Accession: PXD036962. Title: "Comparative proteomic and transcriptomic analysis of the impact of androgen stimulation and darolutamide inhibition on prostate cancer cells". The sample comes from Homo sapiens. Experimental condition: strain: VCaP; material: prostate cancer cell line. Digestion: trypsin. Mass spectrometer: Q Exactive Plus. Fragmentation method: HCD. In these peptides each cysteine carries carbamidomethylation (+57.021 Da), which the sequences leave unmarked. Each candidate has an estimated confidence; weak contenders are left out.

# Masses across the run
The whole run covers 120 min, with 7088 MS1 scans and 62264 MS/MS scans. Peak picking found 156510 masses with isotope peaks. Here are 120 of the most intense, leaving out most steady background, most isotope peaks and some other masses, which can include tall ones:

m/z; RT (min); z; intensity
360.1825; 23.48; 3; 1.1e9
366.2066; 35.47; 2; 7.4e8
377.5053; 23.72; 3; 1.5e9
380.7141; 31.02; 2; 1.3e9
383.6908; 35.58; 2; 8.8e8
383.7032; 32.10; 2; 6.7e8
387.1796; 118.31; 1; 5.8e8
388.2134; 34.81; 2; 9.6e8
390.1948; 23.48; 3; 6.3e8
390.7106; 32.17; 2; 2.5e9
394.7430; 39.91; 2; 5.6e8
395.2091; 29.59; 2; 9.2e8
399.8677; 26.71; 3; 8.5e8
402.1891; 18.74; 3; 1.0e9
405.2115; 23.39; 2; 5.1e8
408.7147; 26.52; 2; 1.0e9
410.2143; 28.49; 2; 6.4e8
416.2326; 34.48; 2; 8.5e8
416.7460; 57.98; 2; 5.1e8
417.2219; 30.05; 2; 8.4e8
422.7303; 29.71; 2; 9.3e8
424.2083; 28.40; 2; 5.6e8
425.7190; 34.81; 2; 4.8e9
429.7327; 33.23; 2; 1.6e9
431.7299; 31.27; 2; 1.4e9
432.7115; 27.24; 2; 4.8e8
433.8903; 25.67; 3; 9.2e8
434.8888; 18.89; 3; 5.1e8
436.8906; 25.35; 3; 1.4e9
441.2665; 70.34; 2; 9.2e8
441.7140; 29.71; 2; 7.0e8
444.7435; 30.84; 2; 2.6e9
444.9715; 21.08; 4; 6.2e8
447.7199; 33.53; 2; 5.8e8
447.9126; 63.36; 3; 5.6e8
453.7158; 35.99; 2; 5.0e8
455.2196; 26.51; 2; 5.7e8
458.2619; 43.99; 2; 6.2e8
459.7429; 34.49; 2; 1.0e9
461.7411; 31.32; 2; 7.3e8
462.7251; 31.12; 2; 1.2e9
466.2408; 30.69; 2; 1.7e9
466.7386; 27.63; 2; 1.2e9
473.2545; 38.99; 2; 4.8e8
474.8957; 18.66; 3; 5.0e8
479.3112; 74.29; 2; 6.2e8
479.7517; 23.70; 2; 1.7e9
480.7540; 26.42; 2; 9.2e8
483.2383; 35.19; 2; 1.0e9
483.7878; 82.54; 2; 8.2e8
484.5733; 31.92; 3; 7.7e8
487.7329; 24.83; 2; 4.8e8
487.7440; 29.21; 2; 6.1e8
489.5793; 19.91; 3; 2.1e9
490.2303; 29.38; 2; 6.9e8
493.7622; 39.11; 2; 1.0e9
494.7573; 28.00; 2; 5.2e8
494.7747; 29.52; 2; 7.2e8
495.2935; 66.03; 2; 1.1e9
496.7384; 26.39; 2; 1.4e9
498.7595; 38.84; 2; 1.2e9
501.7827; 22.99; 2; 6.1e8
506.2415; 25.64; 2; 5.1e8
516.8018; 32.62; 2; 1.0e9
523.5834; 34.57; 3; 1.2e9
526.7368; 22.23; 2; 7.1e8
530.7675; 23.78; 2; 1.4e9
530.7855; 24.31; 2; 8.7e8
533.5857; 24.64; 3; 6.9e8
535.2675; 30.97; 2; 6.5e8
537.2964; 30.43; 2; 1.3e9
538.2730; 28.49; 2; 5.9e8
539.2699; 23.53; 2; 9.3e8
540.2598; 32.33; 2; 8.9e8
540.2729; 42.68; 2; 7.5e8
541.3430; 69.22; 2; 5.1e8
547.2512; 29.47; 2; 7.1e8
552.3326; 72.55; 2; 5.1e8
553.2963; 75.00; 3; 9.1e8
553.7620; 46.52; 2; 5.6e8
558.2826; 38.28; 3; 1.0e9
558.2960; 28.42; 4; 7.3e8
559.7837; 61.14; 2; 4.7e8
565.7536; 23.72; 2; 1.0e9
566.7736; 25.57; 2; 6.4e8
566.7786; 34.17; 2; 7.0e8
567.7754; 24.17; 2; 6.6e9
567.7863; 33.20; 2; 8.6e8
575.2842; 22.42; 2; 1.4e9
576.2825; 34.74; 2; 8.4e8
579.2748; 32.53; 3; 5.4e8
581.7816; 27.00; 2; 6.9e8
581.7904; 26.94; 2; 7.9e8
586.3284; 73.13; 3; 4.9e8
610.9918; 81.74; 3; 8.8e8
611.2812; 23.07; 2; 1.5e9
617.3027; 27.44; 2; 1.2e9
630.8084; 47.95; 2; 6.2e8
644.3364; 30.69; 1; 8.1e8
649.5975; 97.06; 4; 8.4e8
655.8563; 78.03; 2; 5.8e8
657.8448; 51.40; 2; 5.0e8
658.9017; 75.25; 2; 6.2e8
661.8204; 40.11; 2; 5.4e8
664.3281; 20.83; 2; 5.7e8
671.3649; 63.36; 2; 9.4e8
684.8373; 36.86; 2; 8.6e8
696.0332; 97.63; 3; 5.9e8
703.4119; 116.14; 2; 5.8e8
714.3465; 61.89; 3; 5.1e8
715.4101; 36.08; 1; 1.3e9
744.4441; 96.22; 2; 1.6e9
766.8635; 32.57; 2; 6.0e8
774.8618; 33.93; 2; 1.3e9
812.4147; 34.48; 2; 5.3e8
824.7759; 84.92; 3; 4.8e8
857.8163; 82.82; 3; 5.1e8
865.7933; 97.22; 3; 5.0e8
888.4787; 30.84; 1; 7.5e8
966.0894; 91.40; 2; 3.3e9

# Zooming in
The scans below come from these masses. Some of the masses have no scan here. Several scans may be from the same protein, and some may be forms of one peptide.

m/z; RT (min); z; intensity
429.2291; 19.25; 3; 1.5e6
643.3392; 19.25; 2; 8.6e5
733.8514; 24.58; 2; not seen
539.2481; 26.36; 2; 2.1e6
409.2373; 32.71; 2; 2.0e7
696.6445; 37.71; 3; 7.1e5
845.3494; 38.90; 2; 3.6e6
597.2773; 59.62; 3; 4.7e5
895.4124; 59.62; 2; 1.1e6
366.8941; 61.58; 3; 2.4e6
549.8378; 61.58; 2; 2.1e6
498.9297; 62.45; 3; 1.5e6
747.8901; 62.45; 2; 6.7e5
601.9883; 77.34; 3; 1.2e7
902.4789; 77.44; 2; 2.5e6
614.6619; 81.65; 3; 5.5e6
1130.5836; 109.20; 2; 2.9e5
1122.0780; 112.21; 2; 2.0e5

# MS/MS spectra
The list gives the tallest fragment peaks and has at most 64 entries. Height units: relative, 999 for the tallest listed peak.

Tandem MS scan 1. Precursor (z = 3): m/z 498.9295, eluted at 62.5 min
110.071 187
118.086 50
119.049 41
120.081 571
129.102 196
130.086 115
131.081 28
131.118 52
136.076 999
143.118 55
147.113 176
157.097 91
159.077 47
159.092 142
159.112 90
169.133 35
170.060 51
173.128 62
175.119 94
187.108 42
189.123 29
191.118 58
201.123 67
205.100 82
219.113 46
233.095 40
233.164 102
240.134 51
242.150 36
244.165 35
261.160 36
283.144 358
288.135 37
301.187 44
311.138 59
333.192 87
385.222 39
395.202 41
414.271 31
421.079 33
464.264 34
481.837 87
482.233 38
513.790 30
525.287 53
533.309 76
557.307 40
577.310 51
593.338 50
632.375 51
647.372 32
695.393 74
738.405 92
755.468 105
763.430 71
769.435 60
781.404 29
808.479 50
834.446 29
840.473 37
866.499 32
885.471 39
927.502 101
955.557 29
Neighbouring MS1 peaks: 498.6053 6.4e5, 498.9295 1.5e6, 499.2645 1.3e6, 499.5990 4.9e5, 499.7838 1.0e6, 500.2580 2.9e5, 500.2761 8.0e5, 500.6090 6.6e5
ID: YFASVSAHVSIWK
Certainty: high, 99%
Protein: Solute carrier family 35 member E1 (SLC35E1, Q96K37)
Peak identities: 147.113 is y1, 333.192 is y2, 533.309 is y4, 632.375 is y5, 769.435 is y6, 385.222 is y6^2, 840.473 is y7, 927.502 is y8, 513.790 is y9^2, 557.307 is y10^2, 311.138 is b2, 129.102 is y1-H2O, 130.086 is y1-NH3, 283.144 is a2, 131.081 is int(AS-CO), 159.077 is int(AS), 159.112 is int(SV-CO), 173.128 is int(SI-CO), 187.108 is int(SV), 191.118 is int(FA-CO), 201.123 is int(SI), 219.113 is int(FA), 395.202 is int(VSAH), 110.071 is imm H, 120.081 is imm F, 136.076 is imm Y, 159.092 is imm W

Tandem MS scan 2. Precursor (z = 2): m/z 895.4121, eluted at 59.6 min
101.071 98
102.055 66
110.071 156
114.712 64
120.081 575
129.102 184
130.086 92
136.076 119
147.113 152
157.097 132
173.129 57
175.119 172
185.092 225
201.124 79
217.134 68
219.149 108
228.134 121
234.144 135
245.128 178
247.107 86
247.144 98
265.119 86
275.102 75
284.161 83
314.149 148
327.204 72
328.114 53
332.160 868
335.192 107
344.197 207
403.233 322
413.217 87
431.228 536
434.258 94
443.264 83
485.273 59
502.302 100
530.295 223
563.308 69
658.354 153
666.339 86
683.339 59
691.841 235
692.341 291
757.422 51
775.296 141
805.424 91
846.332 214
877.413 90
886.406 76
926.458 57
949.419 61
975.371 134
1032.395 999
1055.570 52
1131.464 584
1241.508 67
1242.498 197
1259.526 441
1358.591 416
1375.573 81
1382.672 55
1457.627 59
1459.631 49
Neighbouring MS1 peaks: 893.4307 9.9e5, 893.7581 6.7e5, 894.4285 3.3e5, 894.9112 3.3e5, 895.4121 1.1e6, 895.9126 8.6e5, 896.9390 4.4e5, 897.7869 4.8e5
ID: EYDPDDHLIEEVTSK
Certainty: high, 99%
Protein: S-adenosyl-L-methionine-dependent tRNA 4-demethylwyosine synthase TYW1 (TYW1, Q9NV66) (or a close relative)
Peak identities: 147.113 is y1, 234.144 is y2, 335.192 is y3, 434.258 is y4, 563.308 is y5, 692.341 is y6, 805.424 is y7, 1055.570 is y9, 1382.672 is y12, 691.841 is y12^2, 129.102 is y1-H2O, 130.086 is y1-NH3, 275.102 is b2-H2O, 102.055 is a1, 265.119 is a2, 886.406 is precursor-H2O^2, 110.071 is imm H, 136.076 is imm Y

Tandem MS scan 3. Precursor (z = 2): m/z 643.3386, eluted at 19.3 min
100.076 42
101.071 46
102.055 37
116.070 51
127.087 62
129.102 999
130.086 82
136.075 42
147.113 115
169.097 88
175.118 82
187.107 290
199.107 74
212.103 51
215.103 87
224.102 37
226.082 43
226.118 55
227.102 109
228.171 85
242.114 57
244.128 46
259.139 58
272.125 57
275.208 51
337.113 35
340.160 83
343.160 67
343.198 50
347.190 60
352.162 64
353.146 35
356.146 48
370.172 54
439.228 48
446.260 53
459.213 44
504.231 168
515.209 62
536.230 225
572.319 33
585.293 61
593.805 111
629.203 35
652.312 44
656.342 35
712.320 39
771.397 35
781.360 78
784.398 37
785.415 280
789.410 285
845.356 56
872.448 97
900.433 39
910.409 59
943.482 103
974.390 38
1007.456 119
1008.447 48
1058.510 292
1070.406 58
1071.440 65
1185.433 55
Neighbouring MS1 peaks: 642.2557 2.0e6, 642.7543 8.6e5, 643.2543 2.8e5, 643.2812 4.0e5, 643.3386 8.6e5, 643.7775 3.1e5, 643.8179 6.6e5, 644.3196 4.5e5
ID: VKDASPNQVAEK
Certainty: high, 99%
Protein: ER membrane protein complex subunit 8 (EMC8, O43402)
Peak identities: 147.113 is y1, 347.190 is y3, 446.260 is y4, 785.415 is y7, 872.448 is y8, 943.482 is y9, 1058.510 is y10, 593.805 is y11^2, 228.171 is b2, 343.198 is b3, 129.102 is y1-H2O, 130.086 is y1-NH3, 585.293 is y11-NH3^2, 340.160 is int(PNQ), 370.172 is int(ASPN), 439.228 is int(PNQV), 101.071 is imm Q, 102.055 is imm E

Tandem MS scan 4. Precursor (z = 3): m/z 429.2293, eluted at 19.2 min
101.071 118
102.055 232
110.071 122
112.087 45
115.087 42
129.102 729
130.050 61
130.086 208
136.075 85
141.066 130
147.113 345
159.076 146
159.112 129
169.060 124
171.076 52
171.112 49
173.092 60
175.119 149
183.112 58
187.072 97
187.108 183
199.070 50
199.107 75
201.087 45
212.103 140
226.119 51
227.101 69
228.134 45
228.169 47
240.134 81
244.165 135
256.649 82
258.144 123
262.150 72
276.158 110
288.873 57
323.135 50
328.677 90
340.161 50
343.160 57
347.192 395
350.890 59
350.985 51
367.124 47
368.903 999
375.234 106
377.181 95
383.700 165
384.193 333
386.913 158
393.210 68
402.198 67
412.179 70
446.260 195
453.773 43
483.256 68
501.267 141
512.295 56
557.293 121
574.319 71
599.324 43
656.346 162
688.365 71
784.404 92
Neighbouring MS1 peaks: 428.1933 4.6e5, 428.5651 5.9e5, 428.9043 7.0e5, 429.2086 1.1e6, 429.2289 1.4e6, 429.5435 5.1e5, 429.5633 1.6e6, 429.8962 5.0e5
The same neutral mass as scan 3, in a different charge state and at about the same time. Shared peaks include scan 3's b2, y1, y3 and y4.
ID: VKDASPNQVAEK
Certainty: high, 99%
Protein: ER membrane protein complex subunit 8 (EMC8, O43402)
Peak identities: 147.113 is y1, 276.158 is y2, 347.192 is y3, 446.260 is y4, 574.319 is y5, 688.365 is y6, 393.210 is y7^2, 228.169 is b2, 501.267 is b5, 129.102 is y1-H2O, 130.086 is y1-NH3, 258.144 is y2-H2O, 557.293 is y5-NH3, 199.107 is b4-NH3^2, 483.256 is b5-H2O, 340.161 is int(PNQ), 402.198 is int(KDAS), 101.071 is imm Q, 102.055 is imm E
Probably co-isolated: EGESVQGSHVTR/3 at m/z 429.21, with 175.119 is y1, 187.072 is b2, 375.234 is y3, 512.295 is y4, 599.324 is y5, 656.346 is y6, 784.404 is y7

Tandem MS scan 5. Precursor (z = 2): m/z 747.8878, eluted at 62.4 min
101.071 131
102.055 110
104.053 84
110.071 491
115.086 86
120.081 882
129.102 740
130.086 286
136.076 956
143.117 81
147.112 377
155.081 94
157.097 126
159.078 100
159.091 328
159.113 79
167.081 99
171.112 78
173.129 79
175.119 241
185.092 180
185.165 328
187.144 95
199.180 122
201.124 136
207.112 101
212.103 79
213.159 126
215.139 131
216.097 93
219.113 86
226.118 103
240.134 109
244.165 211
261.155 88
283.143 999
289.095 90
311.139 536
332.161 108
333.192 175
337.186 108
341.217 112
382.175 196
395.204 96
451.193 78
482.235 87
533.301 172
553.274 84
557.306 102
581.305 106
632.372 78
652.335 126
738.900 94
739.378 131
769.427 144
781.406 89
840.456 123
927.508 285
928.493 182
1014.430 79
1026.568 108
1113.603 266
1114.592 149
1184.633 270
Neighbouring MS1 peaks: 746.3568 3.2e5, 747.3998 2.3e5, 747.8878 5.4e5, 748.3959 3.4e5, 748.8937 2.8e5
The same neutral mass as scan 1, at another charge and at about the same time. The peaks in common include that scan's y1, y2, y4, y5, y6, y7, y8 and y10^2.
ID: YFASVSAHVSIWK
Certainty: high, 99%
Protein: Solute carrier family 35 member E1 (SLC35E1, Q96K37)
Peak identities: 147.112 is y1, 333.192 is y2, 533.301 is y4, 632.372 is y5, 769.427 is y6, 840.456 is y7, 927.508 is y8, 1026.568 is y9, 1113.603 is y10, 557.306 is y10^2, 1184.633 is y11, 311.139 is b2, 382.175 is b3, 129.102 is y1-H2O, 130.086 is y1-NH3, 451.193 is b4-H2O, 283.143 is a2, 739.378 is precursor-NH3^2, 173.129 is int(SI-CO), 201.124 is int(SI), 219.113 is int(FA), 395.204 is int(VSAH), 110.071 is imm H, 120.081 is imm F, 136.076 is imm Y, 159.091 is imm W

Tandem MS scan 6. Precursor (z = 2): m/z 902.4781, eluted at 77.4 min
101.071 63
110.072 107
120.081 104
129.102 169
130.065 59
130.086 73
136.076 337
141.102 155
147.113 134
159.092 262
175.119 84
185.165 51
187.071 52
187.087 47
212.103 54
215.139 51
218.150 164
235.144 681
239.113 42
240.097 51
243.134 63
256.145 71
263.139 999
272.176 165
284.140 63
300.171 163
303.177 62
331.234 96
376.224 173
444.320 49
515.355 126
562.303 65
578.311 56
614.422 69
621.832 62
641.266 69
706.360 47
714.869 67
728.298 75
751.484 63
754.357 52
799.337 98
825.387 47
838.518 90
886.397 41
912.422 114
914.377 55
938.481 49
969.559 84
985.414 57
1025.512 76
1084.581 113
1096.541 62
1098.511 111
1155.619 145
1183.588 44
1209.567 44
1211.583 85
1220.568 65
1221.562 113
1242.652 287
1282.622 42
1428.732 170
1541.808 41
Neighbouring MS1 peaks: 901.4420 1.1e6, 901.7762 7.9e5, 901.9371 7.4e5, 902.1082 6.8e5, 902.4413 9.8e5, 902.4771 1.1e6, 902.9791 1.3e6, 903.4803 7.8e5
ID: YVIWSADMSHVALLAK
Certainty: high, 99%
Protein: Coatomer subunit alpha (COPA, P53621)
Peak identities: 147.113 is y1, 218.150 is y2, 331.234 is y3, 444.320 is y4, 515.355 is y5, 614.422 is y6, 751.484 is y7, 838.518 is y8, 969.559 is y9, 1084.581 is y10, 1155.619 is y11, 578.311 is y11^2, 1242.652 is y12, 621.832 is y12^2, 1428.732 is y13, 714.869 is y13^2, 1541.808 is y14, 263.139 is b2, 376.224 is b3, 562.303 is b4, 129.102 is y1-H2O, 130.086 is y1-NH3, 706.360 is y13-NH3^2, 235.144 is a2, 187.071 is int(AD), 272.176 is int(IW-CO), 300.171 is int(IW), 110.072 is imm H, 136.076 is imm Y, 159.092 is imm W

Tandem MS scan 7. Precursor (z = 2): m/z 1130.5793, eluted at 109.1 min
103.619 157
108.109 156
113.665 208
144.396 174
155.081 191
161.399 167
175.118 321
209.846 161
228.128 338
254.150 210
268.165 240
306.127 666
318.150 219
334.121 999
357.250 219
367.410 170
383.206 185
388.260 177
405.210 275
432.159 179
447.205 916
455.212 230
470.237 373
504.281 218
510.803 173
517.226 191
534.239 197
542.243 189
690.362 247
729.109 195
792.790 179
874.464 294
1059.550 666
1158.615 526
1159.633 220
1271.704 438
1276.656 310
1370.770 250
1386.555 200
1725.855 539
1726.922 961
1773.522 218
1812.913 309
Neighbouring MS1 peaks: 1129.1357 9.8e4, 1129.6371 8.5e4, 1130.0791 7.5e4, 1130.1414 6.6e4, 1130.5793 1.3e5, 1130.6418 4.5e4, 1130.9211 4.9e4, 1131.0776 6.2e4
ID: M[Oxidation]WLSPEEVLVANALWVTER selected as M+1
Certainty: fairly high, 90%
Close rivals: MW[Oxidation]LSPEEVLVANALWVTER selected as M+1, very low, 10%
These differ only in where the modification sits.
Protein: TBC1 domain family member 9B (TBC1D9B, Q66K14)
Peak identities for the first candidate: 175.118 is y1, 405.210 is y3, 504.281 is y4, 690.362 is y5, 874.464 is y7, 1059.550 is y9, 1158.615 is y10, 1271.704 is y11, 1370.770 is y12, 1812.913 is y16, 334.121 is b2, 447.205 is b3, 534.239 is b4, 383.206 is b3-CH4SO, 470.237 is b4-CH4SO, 306.127 is a2, 455.212 is int(PEEV)

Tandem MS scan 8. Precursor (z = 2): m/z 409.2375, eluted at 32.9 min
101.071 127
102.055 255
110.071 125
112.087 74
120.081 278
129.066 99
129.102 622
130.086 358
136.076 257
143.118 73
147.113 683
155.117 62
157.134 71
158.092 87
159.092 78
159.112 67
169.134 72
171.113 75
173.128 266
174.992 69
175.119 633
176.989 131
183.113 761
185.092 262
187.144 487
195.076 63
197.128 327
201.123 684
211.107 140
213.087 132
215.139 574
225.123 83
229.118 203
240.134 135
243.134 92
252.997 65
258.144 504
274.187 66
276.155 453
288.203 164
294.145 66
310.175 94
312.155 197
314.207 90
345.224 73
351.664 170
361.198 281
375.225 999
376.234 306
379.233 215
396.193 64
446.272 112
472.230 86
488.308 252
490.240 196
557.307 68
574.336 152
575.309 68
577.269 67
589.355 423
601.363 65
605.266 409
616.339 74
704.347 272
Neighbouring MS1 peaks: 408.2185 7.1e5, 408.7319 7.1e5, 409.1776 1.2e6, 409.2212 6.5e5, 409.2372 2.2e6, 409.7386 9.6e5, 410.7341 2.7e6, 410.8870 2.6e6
ID: EVTIVEK
Certainty: high, 99%
Protein: TBC1 domain family member 9B (TBC1D9B, Q66K14) (or a close relative)
Peak identities: 147.113 is y1, 276.155 is y2, 375.225 is y3, 488.308 is y4, 589.355 is y5, 229.118 is b2, 129.102 is y1-H2O, 130.086 is y1-NH3, 258.144 is y2-H2O, 211.107 is b2-H2O, 312.155 is b3-H2O, 102.055 is a1, 201.123 is a2, 314.207 is int(VTI)

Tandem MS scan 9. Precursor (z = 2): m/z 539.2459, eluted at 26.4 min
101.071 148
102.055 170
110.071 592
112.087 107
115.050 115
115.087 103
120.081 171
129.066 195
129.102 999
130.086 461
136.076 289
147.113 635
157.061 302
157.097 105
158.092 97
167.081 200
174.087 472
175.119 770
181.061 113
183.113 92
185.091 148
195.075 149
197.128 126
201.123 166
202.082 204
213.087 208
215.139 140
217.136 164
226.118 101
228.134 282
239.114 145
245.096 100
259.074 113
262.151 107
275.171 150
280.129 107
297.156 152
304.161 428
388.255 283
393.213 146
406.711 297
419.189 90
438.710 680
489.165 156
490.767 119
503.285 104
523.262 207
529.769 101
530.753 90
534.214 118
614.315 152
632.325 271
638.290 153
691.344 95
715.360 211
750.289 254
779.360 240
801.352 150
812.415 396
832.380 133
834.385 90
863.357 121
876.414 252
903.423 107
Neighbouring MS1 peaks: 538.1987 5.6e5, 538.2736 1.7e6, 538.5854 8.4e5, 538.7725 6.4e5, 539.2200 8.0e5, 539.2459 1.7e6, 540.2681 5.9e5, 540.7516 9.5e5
ID: NSPM[Oxidation]EDLGAK
Certainty: high, 99%
Protein: TBC1 domain family member 9B (TBC1D9B, Q66K14)
Peak identities: 147.113 is y1, 275.171 is y3, 388.255 is y4, 503.285 is y5, 632.325 is y6, 779.360 is y7, 876.414 is y8, 438.710 is y8^2, 202.082 is b2, 129.102 is y1-H2O, 130.086 is y1-NH3, 201.123 is y2-NH3, 614.315 is y6-H2O, 715.360 is y7-CH4SO, 812.415 is y8-CH4SO, 406.711 is y8-CH4SO^2, 174.087 is a2, 489.165 is int(PM[Oxidation]ED), 102.055 is imm E

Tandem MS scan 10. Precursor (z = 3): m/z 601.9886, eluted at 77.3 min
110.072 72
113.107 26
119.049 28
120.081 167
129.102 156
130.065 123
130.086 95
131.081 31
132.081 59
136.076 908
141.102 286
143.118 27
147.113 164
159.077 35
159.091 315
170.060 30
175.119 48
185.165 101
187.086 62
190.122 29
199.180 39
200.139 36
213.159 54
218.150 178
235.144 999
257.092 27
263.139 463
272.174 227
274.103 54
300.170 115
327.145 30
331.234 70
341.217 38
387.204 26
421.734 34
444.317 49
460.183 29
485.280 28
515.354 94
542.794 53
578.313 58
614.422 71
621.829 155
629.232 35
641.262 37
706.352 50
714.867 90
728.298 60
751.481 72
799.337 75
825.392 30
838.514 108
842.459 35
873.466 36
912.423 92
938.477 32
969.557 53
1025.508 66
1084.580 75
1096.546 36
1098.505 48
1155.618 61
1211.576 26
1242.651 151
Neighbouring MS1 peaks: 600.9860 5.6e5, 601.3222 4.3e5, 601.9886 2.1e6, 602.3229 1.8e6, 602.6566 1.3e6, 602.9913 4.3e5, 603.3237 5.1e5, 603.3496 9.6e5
Same neutral mass as scan 6, in a different charge state and at about the same time. The peaks in common include that scan's y8, y9, y10, y11, y11^2, y12, y12^2 and y13^2.
ID: YVIWSADMSHVALLAK
Certainty: high, 99%
Protein: Coatomer subunit alpha (COPA, P53621)
Peak identities: 147.113 is y1, 218.150 is y2, 331.234 is y3, 444.317 is y4, 515.354 is y5, 614.422 is y6, 751.481 is y7, 838.514 is y8, 969.557 is y9, 485.280 is y9^2, 1084.580 is y10, 542.794 is y10^2, 1155.618 is y11, 578.313 is y11^2, 1242.651 is y12, 621.829 is y12^2, 714.867 is y13^2, 263.139 is b2, 129.102 is y1-H2O, 130.086 is y1-NH3, 200.139 is y2-H2O, 706.352 is y13-NH3^2, 235.144 is a2, 131.081 is int(SA-CO), 159.077 is int(SA), 185.165 is int(VI-CO), 213.159 is int(VI), 272.174 is int(IW-CO), 274.103 is int(SAD), 300.170 is int(IW), 387.204 is int(IWS), 460.183 is int(WSAD), 110.072 is imm H, 136.076 is imm Y, 159.091 is imm W

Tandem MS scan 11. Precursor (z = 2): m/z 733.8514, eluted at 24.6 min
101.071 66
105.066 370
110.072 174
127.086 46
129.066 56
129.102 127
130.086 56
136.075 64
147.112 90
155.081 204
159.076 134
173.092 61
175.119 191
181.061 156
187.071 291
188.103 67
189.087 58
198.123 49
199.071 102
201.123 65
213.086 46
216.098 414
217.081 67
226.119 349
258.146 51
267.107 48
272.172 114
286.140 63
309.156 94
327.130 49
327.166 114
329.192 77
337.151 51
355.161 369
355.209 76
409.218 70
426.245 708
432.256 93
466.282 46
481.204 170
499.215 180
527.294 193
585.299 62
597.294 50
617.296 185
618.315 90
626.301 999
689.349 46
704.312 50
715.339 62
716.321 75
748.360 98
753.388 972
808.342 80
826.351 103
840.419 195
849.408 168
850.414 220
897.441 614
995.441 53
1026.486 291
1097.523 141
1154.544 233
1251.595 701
ID: SQPGAEGSPETPPGR
Certainty: high, 99%
Protein: Muscarinic acetylcholine receptor M1 (CHRM1, P11229)
Peak identities: 175.119 is y1, 329.192 is y3, 426.245 is y4, 527.294 is y5, 753.388 is y7, 840.419 is y8, 897.441 is y9, 1026.486 is y10, 1097.523 is y11, 1154.544 is y12, 1251.595 is y13, 626.301 is y13^2, 216.098 is b2, 409.218 is y4-NH3, 617.296 is y13-H2O^2, 199.071 is b2-NH3, 188.103 is a2, 127.086 is int(PG-CO), 129.066 is int(GA), 155.081 is int(PG), 159.076 is int(EG-CO), 187.071 is int(EG), 198.123 is int(QP-CO), 226.119 is int(QP), 355.161 is int(PGAE), 499.215 is int(PGAEGS), 101.071 is imm Q

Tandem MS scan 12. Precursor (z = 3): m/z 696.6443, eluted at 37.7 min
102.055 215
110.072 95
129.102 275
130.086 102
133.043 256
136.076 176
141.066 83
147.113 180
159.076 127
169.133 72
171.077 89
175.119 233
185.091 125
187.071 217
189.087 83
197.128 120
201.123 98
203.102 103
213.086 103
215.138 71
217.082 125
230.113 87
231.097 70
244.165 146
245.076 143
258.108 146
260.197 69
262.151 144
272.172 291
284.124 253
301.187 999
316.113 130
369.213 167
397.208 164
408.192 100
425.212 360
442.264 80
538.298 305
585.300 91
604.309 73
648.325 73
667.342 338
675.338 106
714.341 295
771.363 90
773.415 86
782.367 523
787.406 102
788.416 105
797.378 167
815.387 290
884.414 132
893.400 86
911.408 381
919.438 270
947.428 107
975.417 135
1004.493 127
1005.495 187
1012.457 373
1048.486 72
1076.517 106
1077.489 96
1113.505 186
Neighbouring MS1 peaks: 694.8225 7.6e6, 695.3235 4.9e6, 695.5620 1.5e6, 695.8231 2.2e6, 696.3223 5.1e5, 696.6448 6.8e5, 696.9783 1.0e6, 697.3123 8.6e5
ID: LERGEETCTTEDEIYSR
Certainty: high, 99%
Protein: Zinc finger protein 615 (ZNF615, Q8N8J6)
Peak identities: 175.119 is y1, 262.151 is y2, 425.212 is y3, 538.298 is y4, 667.342 is y5, 782.367 is y6, 911.408 is y7, 1012.457 is y8, 1113.505 is y9, 585.300 is b5, 714.341 is b6, 815.387 is b7, 975.417 is b8, 893.400 is y7-H2O, 797.378 is b7-H2O, 215.138 is a2, 947.428 is a8, 316.113 is int(GEE), 102.055 is imm E, 133.043 is imm C(cam), 136.076 is imm Y

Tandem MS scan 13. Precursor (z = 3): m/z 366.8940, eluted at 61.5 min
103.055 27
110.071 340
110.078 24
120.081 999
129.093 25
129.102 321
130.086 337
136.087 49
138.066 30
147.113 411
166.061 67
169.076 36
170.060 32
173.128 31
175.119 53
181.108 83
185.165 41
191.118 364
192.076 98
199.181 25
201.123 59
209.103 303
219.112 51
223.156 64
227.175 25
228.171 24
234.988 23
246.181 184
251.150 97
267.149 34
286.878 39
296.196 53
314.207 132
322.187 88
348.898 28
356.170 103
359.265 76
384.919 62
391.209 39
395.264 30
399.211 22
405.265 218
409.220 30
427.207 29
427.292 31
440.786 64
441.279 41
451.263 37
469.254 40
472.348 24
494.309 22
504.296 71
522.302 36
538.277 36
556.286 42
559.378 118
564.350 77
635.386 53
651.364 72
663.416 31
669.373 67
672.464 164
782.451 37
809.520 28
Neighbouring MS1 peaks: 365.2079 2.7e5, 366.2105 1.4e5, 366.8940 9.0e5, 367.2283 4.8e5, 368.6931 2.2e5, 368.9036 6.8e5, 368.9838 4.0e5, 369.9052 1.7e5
ID: AFAHLSILVK
Certainty: high, 99%
Protein: Zinc finger protein 615 (ZNF615, Q8N8J6)
Peak identities: 147.113 is y1, 246.181 is y2, 359.265 is y3, 472.348 is y4, 559.378 is y5, 672.464 is y6, 809.520 is y7, 405.265 is y7^2, 440.786 is y8^2, 219.112 is b2, 427.207 is b4, 129.102 is y1-H2O, 130.086 is y1-NH3, 228.171 is y2-H2O, 191.118 is a2, 399.211 is a4, 173.128 is int(LS-CO), 181.108 is int(AH-CO), 199.181 is int(IL-CO), 201.123 is int(LS), 209.103 is int(AH), 223.156 is int(HL-CO), 227.175 is int(IL), 251.150 is int(HL), 296.196 is int(LSI-H2O), 314.207 is int(LSI), 322.187 is int(AHL), 356.170 is int(FAH), 409.220 is int(AHLS), 427.292 is int(LSIL), 451.263 is int(HLSI), 469.254 is int(FAHL), 110.071 is imm H, 120.081 is imm F

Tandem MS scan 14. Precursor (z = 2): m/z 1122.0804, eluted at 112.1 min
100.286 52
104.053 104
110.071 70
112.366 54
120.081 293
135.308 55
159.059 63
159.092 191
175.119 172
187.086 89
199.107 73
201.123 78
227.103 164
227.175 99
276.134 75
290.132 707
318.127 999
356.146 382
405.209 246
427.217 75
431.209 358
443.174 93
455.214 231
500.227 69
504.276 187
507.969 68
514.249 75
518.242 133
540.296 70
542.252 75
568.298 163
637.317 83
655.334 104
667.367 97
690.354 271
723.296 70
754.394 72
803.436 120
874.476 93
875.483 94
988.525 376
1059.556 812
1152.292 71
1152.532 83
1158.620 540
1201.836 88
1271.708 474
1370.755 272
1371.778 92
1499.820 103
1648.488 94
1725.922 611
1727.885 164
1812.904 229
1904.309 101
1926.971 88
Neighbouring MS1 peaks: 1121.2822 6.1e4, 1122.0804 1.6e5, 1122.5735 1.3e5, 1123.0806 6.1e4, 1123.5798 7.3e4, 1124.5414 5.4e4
ID: MWLSPEEVLVANALWVTER
Certainty: high, 99%
Protein: TBC1 domain family member 9B (TBC1D9B, Q66K14)
Peak identities: 175.119 is y1, 405.209 is y3, 504.276 is y4, 690.354 is y5, 803.436 is y6, 874.476 is y7, 988.525 is y8, 1059.556 is y9, 1158.620 is y10, 1271.708 is y11, 1499.820 is y13, 1725.922 is y15, 318.127 is b2, 431.209 is b3, 518.242 is b4, 500.227 is b4-H2O, 290.132 is a2, 199.107 is int(PE-CO), 201.123 is int(LS), 227.103 is int(PE), 356.146 is int(PEE), 427.217 is int(LSPE), 443.174 is int(SPEE), 455.214 is int(PEEV), 568.298 is int(PEEVL), 667.367 is int(PEEVLV), 104.053 is imm M, 159.092 is imm W, 875.483 is y7 13C

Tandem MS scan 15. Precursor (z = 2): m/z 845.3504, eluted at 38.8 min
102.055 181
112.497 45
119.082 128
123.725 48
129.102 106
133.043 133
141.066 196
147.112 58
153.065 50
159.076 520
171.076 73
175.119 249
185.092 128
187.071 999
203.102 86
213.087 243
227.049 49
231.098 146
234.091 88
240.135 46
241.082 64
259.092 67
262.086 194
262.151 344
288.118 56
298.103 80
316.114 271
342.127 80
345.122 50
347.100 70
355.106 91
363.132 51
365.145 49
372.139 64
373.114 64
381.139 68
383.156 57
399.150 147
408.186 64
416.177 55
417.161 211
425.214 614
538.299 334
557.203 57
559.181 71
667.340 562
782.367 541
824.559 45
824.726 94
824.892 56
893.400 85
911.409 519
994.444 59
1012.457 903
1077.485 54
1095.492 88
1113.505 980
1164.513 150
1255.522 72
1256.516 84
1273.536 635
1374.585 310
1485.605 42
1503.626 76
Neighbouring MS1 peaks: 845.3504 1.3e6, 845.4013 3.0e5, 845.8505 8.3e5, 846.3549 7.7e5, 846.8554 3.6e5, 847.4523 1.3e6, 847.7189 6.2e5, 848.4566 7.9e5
Against scan 12, the neutral mass is about 398.22 Da lighter. Shared peaks include scan 12's y2, y3, y4, y5, y6, y7, y8 and y9. Shifted by that mass: that scan's b5 to 187.071 (b2 here), b6 to 316.114 (b3 here), b7 to 417.161 (b4 here).
ID: GEETCTTEDEIYSR
Certainty: high, 99%
Protein: Zinc finger protein 615 (ZNF615, Q8N8J6)
Peak identities: 175.119 is y1, 262.151 is y2, 425.214 is y3, 538.299 is y4, 667.340 is y5, 782.367 is y6, 911.409 is y7, 1012.457 is y8, 1113.505 is y9, 1273.536 is y10, 1374.585 is y11, 1503.626 is y12, 187.071 is b2, 316.114 is b3, 417.161 is b4, 408.186 is y3-NH3, 893.400 is y7-H2O, 994.444 is y8-H2O, 1095.492 is y9-H2O, 1255.522 is y10-H2O, 1256.516 is y10-NH3, 1485.605 is y12-H2O, 298.103 is b3-H2O, 399.150 is b4-H2O, 559.181 is b5-H2O, 159.076 is a2, 288.118 is a3, 185.092 is int(TT-H2O), 203.102 is int(TT), 213.087 is int(ET-H2O), 231.098 is int(ET), 234.091 is int(TC-CO), 241.082 is int(EE-H2O), 259.092 is int(EE), 262.086 is int(TC), 345.122 is int(TCT-H2O), 363.132 is int(TCT), 102.055 is imm E, 133.043 is imm C(cam)

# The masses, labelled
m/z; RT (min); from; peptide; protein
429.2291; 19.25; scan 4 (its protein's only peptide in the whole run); VKDASPNQVAEK; EMC8 (rests on one peptide)
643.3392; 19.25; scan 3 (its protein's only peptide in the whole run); VKDASPNQVAEK; EMC8 (rests on one peptide)
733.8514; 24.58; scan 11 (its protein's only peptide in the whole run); SQPGAEGSPETPPGR; CHRM1 (rests on one peptide)
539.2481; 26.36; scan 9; NSPM[Oxidation]EDLGAK; TBC1D9B
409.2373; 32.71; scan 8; EVTIVEK; TBC1D9B (or a close relative)
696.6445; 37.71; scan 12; LERGEETCTTEDEIYSR; ZNF615
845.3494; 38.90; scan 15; GEETCTTEDEIYSR; ZNF615
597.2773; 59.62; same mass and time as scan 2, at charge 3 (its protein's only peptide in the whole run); EYDPDDHLIEEVTSK; TYW1 (or a close relative) (rests on one peptide)
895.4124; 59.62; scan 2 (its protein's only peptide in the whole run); EYDPDDHLIEEVTSK; TYW1 (or a close relative) (rests on one peptide)
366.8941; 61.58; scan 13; AFAHLSILVK; ZNF615
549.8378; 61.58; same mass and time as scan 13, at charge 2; AFAHLSILVK; ZNF615
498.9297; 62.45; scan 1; YFASVSAHVSIWK; SLC35E1
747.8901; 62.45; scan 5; YFASVSAHVSIWK; SLC35E1
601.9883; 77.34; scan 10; YVIWSADMSHVALLAK; COPA
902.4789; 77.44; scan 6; YVIWSADMSHVALLAK; COPA
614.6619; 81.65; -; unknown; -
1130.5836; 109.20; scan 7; M[Oxidation]WLSPEEVLVANALWVTER selected as M+1 (site uncertain); TBC1D9B
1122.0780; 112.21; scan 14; MWLSPEEVLVANALWVTER; TBC1D9B

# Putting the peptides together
- Scans 7, 8, 9 and 14: 3 peptides of TBC1 domain family member 9B (TBC1D9B, Q66K14). These scans cover residues 1-19, 348-354 and 462-471 of its 1250 residues. 1 of the peptides could also come from a close relative.
- Scans 12, 13 and 15: 3 peptides of Zinc finger protein 615 (ZNF615, Q8N8J6). These scans cover residues 60-76 and 716-725 of its 731 residues.